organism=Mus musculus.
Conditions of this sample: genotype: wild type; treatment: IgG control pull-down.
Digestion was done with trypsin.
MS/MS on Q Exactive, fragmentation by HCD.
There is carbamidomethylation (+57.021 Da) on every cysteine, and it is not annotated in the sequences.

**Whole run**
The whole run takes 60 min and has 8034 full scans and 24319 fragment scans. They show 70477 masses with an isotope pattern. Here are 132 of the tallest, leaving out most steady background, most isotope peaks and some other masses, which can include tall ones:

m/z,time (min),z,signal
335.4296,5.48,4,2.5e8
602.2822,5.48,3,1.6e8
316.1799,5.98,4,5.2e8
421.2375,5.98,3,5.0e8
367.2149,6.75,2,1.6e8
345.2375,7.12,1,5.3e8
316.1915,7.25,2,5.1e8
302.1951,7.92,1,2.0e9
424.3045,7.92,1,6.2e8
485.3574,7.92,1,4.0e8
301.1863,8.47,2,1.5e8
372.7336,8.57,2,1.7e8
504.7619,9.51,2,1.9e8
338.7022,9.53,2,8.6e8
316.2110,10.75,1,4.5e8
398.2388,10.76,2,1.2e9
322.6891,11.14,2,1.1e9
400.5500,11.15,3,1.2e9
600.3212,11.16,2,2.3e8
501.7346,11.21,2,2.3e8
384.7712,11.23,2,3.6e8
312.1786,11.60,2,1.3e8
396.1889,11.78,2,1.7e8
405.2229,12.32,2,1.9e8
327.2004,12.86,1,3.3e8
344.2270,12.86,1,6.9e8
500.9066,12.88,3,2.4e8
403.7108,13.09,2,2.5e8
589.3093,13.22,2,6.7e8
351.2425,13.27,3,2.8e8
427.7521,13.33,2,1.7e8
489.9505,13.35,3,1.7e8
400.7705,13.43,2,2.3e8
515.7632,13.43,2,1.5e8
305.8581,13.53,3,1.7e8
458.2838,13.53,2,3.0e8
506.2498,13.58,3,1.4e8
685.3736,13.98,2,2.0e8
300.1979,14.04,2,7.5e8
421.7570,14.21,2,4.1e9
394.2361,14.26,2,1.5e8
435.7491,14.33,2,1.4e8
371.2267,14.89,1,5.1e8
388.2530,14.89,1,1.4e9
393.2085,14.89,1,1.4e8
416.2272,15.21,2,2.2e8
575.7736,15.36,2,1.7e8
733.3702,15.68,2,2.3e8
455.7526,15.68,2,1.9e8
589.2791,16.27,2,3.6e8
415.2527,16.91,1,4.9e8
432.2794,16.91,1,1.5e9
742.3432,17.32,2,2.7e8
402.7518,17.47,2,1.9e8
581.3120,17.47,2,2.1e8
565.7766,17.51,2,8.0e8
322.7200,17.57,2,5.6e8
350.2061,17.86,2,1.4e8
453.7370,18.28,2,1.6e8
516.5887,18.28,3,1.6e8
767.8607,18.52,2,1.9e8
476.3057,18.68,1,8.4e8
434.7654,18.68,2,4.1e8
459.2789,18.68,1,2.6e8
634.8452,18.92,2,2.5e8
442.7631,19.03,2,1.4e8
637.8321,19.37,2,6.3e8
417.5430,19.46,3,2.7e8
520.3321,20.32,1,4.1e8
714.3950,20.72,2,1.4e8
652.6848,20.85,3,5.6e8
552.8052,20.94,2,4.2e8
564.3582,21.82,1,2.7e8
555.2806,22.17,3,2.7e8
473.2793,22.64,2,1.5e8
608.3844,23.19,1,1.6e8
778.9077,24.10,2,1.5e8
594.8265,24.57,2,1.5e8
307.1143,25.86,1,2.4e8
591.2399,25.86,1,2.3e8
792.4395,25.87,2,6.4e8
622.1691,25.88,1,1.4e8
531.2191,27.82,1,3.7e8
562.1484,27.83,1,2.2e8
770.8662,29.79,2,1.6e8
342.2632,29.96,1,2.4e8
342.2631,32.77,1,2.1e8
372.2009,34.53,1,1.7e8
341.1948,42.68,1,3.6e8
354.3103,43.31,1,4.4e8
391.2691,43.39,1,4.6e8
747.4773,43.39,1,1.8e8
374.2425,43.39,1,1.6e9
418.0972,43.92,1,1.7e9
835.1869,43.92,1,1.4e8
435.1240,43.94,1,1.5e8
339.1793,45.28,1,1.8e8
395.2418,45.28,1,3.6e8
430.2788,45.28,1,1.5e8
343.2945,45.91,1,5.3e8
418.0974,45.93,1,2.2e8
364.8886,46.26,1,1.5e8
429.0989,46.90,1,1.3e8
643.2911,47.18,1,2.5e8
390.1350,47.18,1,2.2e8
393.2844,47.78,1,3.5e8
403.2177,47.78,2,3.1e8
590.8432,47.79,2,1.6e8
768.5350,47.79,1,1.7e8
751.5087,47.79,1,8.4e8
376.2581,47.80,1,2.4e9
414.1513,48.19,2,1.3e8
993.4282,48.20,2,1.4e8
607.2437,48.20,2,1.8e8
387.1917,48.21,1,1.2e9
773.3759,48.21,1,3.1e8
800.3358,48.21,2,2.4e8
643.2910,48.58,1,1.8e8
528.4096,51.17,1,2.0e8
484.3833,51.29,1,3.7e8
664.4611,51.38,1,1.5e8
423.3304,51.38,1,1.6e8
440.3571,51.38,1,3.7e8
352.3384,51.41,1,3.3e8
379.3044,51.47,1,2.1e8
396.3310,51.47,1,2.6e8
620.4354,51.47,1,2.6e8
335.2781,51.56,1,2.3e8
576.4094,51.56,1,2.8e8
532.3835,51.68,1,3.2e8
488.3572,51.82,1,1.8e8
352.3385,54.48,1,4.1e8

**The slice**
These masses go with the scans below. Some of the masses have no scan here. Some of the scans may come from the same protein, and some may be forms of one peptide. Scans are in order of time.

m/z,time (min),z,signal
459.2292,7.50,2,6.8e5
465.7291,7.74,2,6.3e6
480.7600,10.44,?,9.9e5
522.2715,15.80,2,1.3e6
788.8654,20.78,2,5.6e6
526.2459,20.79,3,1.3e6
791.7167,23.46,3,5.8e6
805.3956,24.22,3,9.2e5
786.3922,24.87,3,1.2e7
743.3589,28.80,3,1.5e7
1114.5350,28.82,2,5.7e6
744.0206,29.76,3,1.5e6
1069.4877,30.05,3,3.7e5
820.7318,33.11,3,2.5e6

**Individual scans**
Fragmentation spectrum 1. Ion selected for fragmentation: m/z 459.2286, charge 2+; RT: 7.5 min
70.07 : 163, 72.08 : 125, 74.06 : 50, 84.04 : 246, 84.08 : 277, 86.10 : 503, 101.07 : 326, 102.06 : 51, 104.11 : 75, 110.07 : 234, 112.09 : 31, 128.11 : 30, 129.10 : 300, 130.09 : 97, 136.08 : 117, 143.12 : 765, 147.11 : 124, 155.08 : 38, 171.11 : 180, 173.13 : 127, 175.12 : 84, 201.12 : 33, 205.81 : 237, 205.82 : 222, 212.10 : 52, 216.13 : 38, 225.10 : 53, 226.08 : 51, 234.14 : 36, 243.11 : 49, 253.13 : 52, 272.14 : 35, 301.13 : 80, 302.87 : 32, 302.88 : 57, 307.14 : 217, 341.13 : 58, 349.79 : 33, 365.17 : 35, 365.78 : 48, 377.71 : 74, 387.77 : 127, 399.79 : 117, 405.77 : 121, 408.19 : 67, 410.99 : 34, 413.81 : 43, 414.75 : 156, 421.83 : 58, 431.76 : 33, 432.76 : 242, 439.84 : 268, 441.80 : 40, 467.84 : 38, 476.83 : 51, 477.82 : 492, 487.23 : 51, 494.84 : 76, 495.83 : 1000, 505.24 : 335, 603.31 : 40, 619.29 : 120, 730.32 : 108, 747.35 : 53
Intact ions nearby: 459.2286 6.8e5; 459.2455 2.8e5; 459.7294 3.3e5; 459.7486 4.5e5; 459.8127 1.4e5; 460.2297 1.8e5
Likeliest peptide: GLQNPTCK
Confidence in the match: confident, 99%
Also possible: -
Source protein: Ribonuclease inhibitor (Rnh1, Q91VI7)
Ions assigned: 147.11 = y1, 307.14 = y2, 408.19 = y3, 505.24 = y4, 253.13 = y4 2+, 619.29 = y5, 747.35 = y6, 171.11 = b2, 129.10 = y1-H2O, 130.09 = y1-NH3, 487.23 = y4-H2O, 730.32 = y6-NH3, 365.17 = y6-H2O 2+, 143.12 = a2, 70.07 = imm. P, 74.06 = imm. T, 84.04 = imm. Q-NH3, 84.08 = imm. K-NH3, 86.10 = imm. L/I, 101.07 = imm. Q

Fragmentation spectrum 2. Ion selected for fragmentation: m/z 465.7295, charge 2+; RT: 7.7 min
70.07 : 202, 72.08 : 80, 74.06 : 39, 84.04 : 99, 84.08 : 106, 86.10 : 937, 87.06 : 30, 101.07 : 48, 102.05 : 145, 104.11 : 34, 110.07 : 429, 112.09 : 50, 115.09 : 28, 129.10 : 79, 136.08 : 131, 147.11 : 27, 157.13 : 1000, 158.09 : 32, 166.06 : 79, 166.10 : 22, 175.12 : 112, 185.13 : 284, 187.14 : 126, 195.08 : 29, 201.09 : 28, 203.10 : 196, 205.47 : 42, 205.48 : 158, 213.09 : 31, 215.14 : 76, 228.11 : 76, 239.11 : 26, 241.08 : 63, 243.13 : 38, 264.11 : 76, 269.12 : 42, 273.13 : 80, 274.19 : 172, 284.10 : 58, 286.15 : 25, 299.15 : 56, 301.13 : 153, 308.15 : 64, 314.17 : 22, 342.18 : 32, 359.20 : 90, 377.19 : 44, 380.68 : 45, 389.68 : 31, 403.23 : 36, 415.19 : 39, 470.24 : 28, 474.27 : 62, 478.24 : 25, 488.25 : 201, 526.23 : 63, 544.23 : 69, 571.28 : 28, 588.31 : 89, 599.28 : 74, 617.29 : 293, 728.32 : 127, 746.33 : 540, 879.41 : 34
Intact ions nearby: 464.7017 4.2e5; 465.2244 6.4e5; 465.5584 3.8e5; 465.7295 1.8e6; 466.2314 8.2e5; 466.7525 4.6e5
Likeliest peptide: ALEEERPS
Confidence in the match: confident, 99%
Also possible: -
Source protein: Ribonuclease inhibitor (Rnh1, Q91VI7)
Ions assigned: 203.10 = y2, 359.20 = y3, 488.25 = y4, 617.29 = y5, 746.33 = y6, 185.13 = b2, 314.17 = b3, 342.18 = y3-NH3, 470.24 = y4-H2O, 599.28 = y5-H2O, 728.32 = y6-H2O, 157.13 = a2, 215.14 = LE-CO internal, 243.13 = LE internal, 286.15 = ER internal, 415.19 = EER internal, 544.23 = EEER internal, 70.07 = imm. P, 84.04 = imm. E-H2O, 86.10 = imm. L/I, 102.05 = imm. E, 112.09 = imm. R-NH3

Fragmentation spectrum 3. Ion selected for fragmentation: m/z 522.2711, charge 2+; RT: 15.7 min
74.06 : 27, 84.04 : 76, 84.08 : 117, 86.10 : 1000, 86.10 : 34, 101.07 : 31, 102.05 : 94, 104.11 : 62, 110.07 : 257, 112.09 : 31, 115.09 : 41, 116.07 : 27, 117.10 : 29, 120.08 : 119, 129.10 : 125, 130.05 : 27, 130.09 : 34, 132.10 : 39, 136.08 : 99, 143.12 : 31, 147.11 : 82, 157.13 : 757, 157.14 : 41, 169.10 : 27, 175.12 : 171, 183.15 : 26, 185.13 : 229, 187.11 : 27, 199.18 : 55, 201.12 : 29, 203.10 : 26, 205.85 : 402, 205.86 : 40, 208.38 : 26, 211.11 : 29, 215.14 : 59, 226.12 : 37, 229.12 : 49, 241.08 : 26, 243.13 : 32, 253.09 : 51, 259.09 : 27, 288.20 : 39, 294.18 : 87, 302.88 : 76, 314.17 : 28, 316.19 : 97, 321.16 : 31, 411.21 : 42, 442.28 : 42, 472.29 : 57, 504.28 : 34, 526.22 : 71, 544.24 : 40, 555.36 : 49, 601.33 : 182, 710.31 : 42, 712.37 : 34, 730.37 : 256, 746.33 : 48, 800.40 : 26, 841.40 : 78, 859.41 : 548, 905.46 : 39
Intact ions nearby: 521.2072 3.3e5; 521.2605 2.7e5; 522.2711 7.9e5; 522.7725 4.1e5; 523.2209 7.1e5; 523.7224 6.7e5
Against scan 2, the neutral mass is about 113.08 Da heavier. Recurring here: that scan's b2 and b3. Shifted by that mass: that scan's y2 to 316.19 (y3 here), y3 to 472.29 (y4 here), y4 to 601.33 (y5 here), y5 to 730.37 (y6 here), y6 to 859.41 (y7 here).
Likeliest peptide: ALEEERPSL
Confidence in the match: confident, 99%
Also possible: -
Source protein: Ribonuclease inhibitor (Rnh1, Q91VI7)
Ions assigned: 132.10 = y1, 316.19 = y3, 472.29 = y4, 601.33 = y5, 730.37 = y6, 859.41 = y7, 185.13 = b2, 314.17 = b3, 201.12 = y2-H2O, 841.40 = y7-H2O, 157.13 = a2, 215.14 = LE-CO internal, 241.08 = EE-H2O internal, 243.13 = LE internal, 259.09 = EE internal, 544.24 = EEER internal, 84.04 = imm. E-H2O, 86.10 = imm. L/I, 102.05 = imm. E, 112.09 = imm. R-NH3

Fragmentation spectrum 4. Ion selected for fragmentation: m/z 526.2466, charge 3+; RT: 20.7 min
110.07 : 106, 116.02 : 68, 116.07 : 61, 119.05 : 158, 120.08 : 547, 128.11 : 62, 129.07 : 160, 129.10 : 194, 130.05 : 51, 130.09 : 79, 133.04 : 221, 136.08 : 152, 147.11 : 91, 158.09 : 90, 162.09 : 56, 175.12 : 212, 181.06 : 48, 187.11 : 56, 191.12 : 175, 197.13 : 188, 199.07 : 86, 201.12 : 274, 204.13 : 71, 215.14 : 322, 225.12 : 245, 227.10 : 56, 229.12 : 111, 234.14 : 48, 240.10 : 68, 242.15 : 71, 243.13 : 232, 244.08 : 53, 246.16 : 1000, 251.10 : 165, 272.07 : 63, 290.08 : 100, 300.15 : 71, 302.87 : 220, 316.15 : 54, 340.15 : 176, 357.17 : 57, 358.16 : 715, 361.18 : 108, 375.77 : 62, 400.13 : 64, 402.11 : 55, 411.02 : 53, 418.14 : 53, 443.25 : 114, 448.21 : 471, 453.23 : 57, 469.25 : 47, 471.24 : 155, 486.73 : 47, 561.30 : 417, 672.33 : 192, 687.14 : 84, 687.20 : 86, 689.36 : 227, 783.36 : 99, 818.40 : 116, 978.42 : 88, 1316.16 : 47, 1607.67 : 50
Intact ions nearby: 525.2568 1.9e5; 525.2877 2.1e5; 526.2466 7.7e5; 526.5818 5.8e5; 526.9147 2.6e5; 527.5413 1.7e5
Likeliest peptide: (ac)-SLDIQCEQLSDAR
Confidence in the match: confident, 99%
Also possible: -
Source protein: Ribonuclease inhibitor (Rnh1, Q91VI7)
Ions assigned: 175.12 = y1, 246.16 = y2, 361.18 = y3, 448.21 = y4, 561.30 = y5, 689.36 = y6, 818.40 = y7, 130.05 = b1, 243.13 = b2, 358.16 = b3, 471.24 = b4, 158.09 = y1-NH3, 672.33 = y6-NH3, 225.12 = b2-H2O, 340.15 = b3-H2O, 453.23 = b4-H2O, 215.14 = a2, 443.25 = a4, 201.12 = LS internal, 229.12 = LD internal, 242.15 = IQ internal, 272.07 = CE-H2O internal, 290.08 = CE internal, 316.15 = LSD internal, 357.17 = DIQ internal, 418.14 = QCE internal, 133.04 = imm. C(cam)

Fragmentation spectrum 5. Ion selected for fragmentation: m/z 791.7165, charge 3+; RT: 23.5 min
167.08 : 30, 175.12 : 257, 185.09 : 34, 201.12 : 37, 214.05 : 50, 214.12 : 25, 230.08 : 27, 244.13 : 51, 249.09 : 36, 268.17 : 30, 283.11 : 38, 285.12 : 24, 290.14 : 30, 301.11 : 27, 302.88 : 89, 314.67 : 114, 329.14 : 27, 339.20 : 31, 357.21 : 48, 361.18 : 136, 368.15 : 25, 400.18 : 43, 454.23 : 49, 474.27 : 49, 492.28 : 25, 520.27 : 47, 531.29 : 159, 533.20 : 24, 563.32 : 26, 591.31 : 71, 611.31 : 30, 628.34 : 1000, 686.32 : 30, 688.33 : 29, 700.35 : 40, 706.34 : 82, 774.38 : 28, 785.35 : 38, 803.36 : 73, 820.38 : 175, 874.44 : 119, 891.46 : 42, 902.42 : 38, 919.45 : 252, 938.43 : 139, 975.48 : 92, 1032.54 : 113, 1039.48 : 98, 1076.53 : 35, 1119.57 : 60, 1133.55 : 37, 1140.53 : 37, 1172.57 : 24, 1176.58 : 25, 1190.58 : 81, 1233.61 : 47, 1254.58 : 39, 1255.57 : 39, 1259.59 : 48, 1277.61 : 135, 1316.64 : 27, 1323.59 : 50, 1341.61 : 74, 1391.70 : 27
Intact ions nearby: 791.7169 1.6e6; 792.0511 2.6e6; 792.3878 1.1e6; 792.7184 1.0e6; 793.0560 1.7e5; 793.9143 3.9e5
Likeliest peptide: (ac)-KDLYANTALSGGTTM(ox)YPGIADR
Confidence in the match: probable, 85%
Also possible: K(ac)DLYANTALSGGTTM(ox)YPGIADR [unlikely, 10%]
Too few site-determining ions to place the modification firmly.
Source protein: a variant or close relative of Actin, alpha cardiac muscle 1 (Actc1, P68033)
Ions assigned (top candidate): 175.12 = y1, 290.14 = y2, 361.18 = y3, 474.27 = y4, 531.29 = y5, 628.34 = y6, 314.67 = y6 2+, 938.43 = y8, 1039.48 = y9, 1140.53 = y10, 1254.58 = y12, 1341.61 = y13, 919.45 = b8, 1032.54 = b9, 1119.57 = b10, 1176.58 = b11, 1233.61 = b12, 611.31 = y6-NH3, 774.38 = y7-NH3, 874.44 = y8-CH4SO, 975.48 = y9-CH4SO, 1076.53 = y10-CH4SO, 1133.55 = y11-CH4SO, 1190.58 = y12-CH4SO, 1277.61 = y13-CH4SO, 1323.59 = y13-H2O, 902.42 = b8-NH3, 1316.64 = b13-H2O, 891.46 = a8, 201.12 = LS internal, 249.09 = TM(ox) internal, 268.17 = PGI internal, 339.20 = PGIA internal, 454.23 = PGIAD internal, 1255.57 = y12 isotope

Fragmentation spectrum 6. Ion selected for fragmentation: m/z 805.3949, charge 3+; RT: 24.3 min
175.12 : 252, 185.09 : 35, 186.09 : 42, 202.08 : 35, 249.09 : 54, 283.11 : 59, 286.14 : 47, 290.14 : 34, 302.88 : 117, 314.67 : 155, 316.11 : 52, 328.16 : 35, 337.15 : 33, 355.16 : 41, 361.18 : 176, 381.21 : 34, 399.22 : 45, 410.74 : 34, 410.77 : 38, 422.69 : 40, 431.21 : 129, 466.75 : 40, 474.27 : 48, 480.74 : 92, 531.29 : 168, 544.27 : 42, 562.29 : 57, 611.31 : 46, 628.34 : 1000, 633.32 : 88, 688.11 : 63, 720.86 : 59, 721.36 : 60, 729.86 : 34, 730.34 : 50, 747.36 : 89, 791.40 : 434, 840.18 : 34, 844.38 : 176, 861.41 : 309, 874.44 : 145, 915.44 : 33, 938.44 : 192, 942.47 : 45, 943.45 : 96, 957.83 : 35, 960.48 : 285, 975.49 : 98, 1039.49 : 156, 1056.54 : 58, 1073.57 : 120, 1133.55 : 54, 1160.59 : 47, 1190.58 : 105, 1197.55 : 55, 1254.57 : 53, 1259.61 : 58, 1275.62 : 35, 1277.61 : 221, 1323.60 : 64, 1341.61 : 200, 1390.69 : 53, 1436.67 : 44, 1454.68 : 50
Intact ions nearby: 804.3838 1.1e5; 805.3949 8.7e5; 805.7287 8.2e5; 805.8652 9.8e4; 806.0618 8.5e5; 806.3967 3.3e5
Likeliest peptide: (ac)-KDLYANNVLSGGTTM(ox)YPGIADR
Confidence in the match: probable, 95%
Also possible: K(ac)DLYANNVLSGGTTM(ox)YPGIADR [unlikely, 5%]
Too few site-determining ions to place the modification firmly.
Source protein: Actin, alpha cardiac muscle 1 (Actc1, P68033) (or a close relative)
Ions assigned (top candidate): 175.12 = y1, 290.14 = y2, 361.18 = y3, 474.27 = y4, 531.29 = y5, 628.34 = y6, 314.67 = y6 2+, 791.40 = y7, 938.44 = y8, 1039.49 = y9, 1197.55 = y11, 1254.57 = y12, 1341.61 = y13, 1454.68 = y14, 286.14 = b2, 399.22 = b3, 562.29 = b4, 633.32 = b5, 747.36 = b6, 861.41 = b7, 431.21 = b7 2+, 960.48 = b8, 480.74 = b8 2+, 1073.57 = b9, 1160.59 = b10, 611.31 = y6-NH3, 874.44 = y8-CH4SO, 975.49 = y9-CH4SO, 1133.55 = y11-CH4SO, 1190.58 = y12-CH4SO, 1277.61 = y13-CH4SO, 1323.60 = y13-H2O, 1390.69 = y14-CH4SO, 1436.67 = y14-H2O, 381.21 = b3-H2O, 544.27 = b4-H2O, 730.34 = b6-NH3, 844.38 = b7-NH3, 422.69 = b7-NH3 2+, 942.47 = b8-H2O, 943.45 = b8-NH3, 1056.54 = b9-NH3, 729.86 = b14-H2O 2+, 186.09 = AN internal, 202.08 = SGG internal, 249.09 = TM(ox) internal, 328.16 = NNV internal

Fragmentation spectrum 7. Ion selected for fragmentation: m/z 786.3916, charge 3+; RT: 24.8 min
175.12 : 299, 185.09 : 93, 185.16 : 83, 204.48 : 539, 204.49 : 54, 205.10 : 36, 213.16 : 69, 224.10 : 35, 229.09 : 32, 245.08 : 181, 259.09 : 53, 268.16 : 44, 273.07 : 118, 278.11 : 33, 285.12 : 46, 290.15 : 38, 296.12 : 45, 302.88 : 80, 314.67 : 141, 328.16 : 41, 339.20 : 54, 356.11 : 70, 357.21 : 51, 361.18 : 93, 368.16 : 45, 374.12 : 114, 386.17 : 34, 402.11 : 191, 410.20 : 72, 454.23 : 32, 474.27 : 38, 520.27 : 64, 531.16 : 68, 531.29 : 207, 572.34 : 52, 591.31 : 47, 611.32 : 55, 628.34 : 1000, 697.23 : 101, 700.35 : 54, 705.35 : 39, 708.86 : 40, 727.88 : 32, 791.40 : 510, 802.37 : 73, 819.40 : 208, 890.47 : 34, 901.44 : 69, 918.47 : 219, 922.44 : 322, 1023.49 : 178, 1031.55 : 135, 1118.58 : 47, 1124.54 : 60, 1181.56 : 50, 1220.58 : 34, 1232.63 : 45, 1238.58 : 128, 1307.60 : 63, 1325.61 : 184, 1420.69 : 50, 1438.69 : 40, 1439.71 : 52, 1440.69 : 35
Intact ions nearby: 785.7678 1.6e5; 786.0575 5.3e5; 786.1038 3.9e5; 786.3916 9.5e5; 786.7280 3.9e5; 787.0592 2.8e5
Likeliest peptide: KDLYANNVLSGGTTMYPGIADR isolated at M+1
Confidence in the match: probable, 90%
Also possible: -
Source protein: Actin, alpha cardiac muscle 1 (Actc1, P68033) (or a close relative)
Ions assigned: 175.12 = y1, 290.15 = y2, 361.18 = y3, 474.27 = y4, 531.29 = y5, 628.34 = y6, 314.67 = y6 2+, 791.40 = y7, 922.44 = y8, 1023.49 = y9, 1124.54 = y10, 1181.56 = y11, 1238.58 = y12, 1325.61 = y13, 1438.69 = y14, 357.21 = b3, 520.27 = b4, 591.31 = b5, 705.35 = b6, 819.40 = b7, 410.20 = b7 2+, 918.47 = b8, 1031.55 = b9, 1118.58 = b10, 1232.63 = b12, 611.32 = y6-NH3, 1307.60 = y13-H2O, 1420.69 = y14-H2O, 339.20 = b3-H2O, 802.37 = b7-NH3, 901.44 = b8-NH3, 708.86 = b14-H2O 2+, 890.47 = a8, 185.16 = VL-CO internal, 213.16 = VL internal, 229.09 = NN internal, 268.16 = PGI internal, 328.16 = NNV internal, 454.23 = PGIAD internal

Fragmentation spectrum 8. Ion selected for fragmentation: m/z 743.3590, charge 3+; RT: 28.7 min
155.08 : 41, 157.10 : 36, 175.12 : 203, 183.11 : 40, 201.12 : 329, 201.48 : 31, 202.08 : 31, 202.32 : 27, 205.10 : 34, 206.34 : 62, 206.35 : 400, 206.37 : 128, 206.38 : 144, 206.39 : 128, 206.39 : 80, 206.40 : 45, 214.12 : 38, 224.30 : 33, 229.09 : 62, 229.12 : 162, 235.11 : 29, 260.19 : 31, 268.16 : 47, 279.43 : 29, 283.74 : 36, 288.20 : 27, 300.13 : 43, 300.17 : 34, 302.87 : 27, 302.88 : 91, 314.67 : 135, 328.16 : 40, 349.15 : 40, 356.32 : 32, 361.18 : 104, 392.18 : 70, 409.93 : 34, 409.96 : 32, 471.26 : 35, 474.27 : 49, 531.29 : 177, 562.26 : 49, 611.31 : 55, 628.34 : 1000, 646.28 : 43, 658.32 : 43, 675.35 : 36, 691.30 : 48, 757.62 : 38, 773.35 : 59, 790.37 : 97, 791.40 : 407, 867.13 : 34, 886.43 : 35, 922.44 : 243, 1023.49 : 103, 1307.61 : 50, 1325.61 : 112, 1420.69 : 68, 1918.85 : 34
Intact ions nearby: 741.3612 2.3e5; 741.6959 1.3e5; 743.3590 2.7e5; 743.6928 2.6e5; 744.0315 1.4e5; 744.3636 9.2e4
Compared with scan 6, this peptide measures about 186.11 Da lighter. Recurring here: that scan's y1, y3, y4, y5, y6, y6 2+ and y7.
Likeliest peptide: DLYANNVLSGGTTMYPGIADR
Confidence in the match: confident, 99%
Also possible: -
Source protein: Actin, alpha cardiac muscle 1 (Actc1, P68033) (or a close relative)
Ions assigned: 175.12 = y1, 361.18 = y3, 474.27 = y4, 531.29 = y5, 628.34 = y6, 314.67 = y6 2+, 791.40 = y7, 922.44 = y8, 1023.49 = y9, 1325.61 = y13, 229.12 = b2, 392.18 = b3, 691.30 = b6, 790.37 = b7, 611.31 = y6-NH3, 1307.61 = y13-H2O, 1420.69 = y14-H2O, 773.35 = b7-NH3, 886.43 = b8-NH3, 201.12 = a2, 155.08 = PG internal, 202.08 = SGG internal, 214.12 = NV internal, 229.09 = NN internal, 235.11 = YA internal, 268.16 = PGI internal, 300.13 = ANN internal, 328.16 = NNV internal, 349.15 = YAN internal

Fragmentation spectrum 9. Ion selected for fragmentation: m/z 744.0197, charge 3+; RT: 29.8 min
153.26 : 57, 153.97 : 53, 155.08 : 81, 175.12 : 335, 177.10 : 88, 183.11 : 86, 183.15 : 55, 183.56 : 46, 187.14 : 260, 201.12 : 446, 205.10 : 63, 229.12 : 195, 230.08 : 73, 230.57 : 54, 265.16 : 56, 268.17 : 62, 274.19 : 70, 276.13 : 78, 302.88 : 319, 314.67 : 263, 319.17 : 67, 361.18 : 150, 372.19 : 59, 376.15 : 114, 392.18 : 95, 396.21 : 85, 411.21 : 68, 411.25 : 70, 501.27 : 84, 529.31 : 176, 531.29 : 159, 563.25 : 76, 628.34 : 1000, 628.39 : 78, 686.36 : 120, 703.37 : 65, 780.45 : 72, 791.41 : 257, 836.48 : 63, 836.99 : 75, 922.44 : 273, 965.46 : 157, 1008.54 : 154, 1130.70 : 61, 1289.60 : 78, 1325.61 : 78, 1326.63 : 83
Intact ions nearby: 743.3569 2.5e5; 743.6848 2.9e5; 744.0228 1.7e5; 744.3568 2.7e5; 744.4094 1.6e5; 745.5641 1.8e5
Likeliest peptide: DLYANN(deam)VLSGGTTMYPGIADR isolated at M+1
Confidence in the match: possible, 45%
Also possible: DLYAN(deam)NVLSGGTTMYPGIADR isolated at M+1 [possible, 45%]
Source protein: Actin, alpha cardiac muscle 1 (Actc1, P68033) (or a close relative)
Ions assigned (top candidate): 175.12 = y1, 361.18 = y3, 531.29 = y5, 628.34 = y6, 314.67 = y6 2+, 791.41 = y7, 396.21 = y7 2+, 922.44 = y8, 1325.61 = y13, 229.12 = b2, 392.18 = b3, 1289.60 = b13-H2O, 201.12 = a2, 155.08 = PG internal, 230.08 = NN(deam) internal, 268.17 = PGI internal

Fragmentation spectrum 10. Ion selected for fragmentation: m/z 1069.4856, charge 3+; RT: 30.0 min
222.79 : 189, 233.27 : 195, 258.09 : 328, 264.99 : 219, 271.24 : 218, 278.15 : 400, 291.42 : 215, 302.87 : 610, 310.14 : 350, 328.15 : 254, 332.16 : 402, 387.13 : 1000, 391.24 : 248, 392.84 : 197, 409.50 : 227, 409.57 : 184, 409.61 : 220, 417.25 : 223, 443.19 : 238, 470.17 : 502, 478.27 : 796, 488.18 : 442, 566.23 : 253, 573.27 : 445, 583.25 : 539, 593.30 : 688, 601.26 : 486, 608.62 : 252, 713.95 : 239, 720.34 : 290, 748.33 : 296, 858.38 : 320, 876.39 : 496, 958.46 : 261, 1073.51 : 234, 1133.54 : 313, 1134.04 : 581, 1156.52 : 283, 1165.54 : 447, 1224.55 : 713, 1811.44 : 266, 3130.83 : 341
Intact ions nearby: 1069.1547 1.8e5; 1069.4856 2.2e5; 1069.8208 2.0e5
Likeliest peptide: CPETLFQPSFIGM(ox)ESAGIHETTYN(deam)SIMK isolated at M+1
Confidence in the match: probable, 90%
Also possible: -
Source protein: Actin, alpha cardiac muscle 1 (Actc1, P68033) (or a close relative)
Ions assigned: 278.15 = y2, 391.24 = y3, 478.27 = y4, 593.30 = y5, 958.46 = y8, 1224.55 = y10, 1165.54 = y21 2+, 258.09 = b2, 387.13 = b3, 488.18 = b4, 601.26 = b5, 748.33 = b6, 876.39 = b7, 1133.54 = y21-CH4SO 2+, 1156.52 = y21-H2O 2+, 470.17 = b4-H2O, 583.25 = b5-H2O, 858.38 = b7-H2O, 573.27 = a5, 720.34 = a6, 310.14 = PET-H2O internal, 328.15 = PET internal, 332.16 = PSF internal, 1134.04 = y21-CH4SO 2+ isotope

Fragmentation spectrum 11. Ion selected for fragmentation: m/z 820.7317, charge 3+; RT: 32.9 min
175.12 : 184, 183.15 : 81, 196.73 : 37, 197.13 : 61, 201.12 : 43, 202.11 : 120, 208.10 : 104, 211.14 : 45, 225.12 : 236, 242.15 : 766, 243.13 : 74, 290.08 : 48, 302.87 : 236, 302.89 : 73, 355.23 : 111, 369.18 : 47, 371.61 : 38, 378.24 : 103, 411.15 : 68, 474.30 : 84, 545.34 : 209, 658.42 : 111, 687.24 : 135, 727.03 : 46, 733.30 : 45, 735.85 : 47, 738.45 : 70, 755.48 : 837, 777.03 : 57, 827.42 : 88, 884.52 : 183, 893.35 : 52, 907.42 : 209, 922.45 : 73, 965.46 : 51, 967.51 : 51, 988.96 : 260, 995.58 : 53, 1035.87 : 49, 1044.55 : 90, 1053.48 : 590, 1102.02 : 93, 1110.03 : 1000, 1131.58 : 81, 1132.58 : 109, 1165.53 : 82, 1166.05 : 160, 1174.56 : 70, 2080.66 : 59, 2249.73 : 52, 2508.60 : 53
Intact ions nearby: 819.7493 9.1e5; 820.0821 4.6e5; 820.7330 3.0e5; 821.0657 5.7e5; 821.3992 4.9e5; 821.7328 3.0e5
Likeliest peptide: not identified

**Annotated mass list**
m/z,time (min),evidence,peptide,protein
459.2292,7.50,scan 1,GLQNPTCK,Rnh1
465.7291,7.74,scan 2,ALEEERPS,Rnh1
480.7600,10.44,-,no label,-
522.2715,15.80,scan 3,ALEEERPSL,Rnh1
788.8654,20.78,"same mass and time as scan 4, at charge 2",(ac)-SLDIQCEQLSDAR,Rnh1
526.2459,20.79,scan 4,(ac)-SLDIQCEQLSDAR,Rnh1
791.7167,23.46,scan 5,(ac)-KDLYANTALSGGTTM(ox)YPGIADR (site uncertain),a variant or close relative of Actc1
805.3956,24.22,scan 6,(ac)-KDLYANNVLSGGTTM(ox)YPGIADR (site uncertain),Actc1 (or a close relative)
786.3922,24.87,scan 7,KDLYANNVLSGGTTMYPGIADR isolated at M+1,Actc1 (or a close relative)
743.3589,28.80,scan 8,DLYANNVLSGGTTMYPGIADR,Actc1 (or a close relative)
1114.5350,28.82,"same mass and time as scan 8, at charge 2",DLYANNVLSGGTTMYPGIADR,Actc1 (or a close relative)
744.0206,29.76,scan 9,DLYANN(deam)VLSGGTTMYPGIADR isolated at M+1 (uncertain),Actc1 (or a close relative)
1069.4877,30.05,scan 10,CPETLFQPSFIGM(ox)ESAGIHETTYN(deam)SIMK isolated at M+1,Actc1 (or a close relative)
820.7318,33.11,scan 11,no label,-

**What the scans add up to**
- Scans 1, 2, 3 and 4: 4 peptides of Ribonuclease inhibitor (Rnh1, Q91VI7). These scans cover residues 2-14, 74-81 and 444-452 of its 456 residues.
- Scans 5, 6, 7, 8, 9 and 10: 4 peptides of Actin, alpha cardiac muscle 1 (Actc1, P68033) or of its close relatives.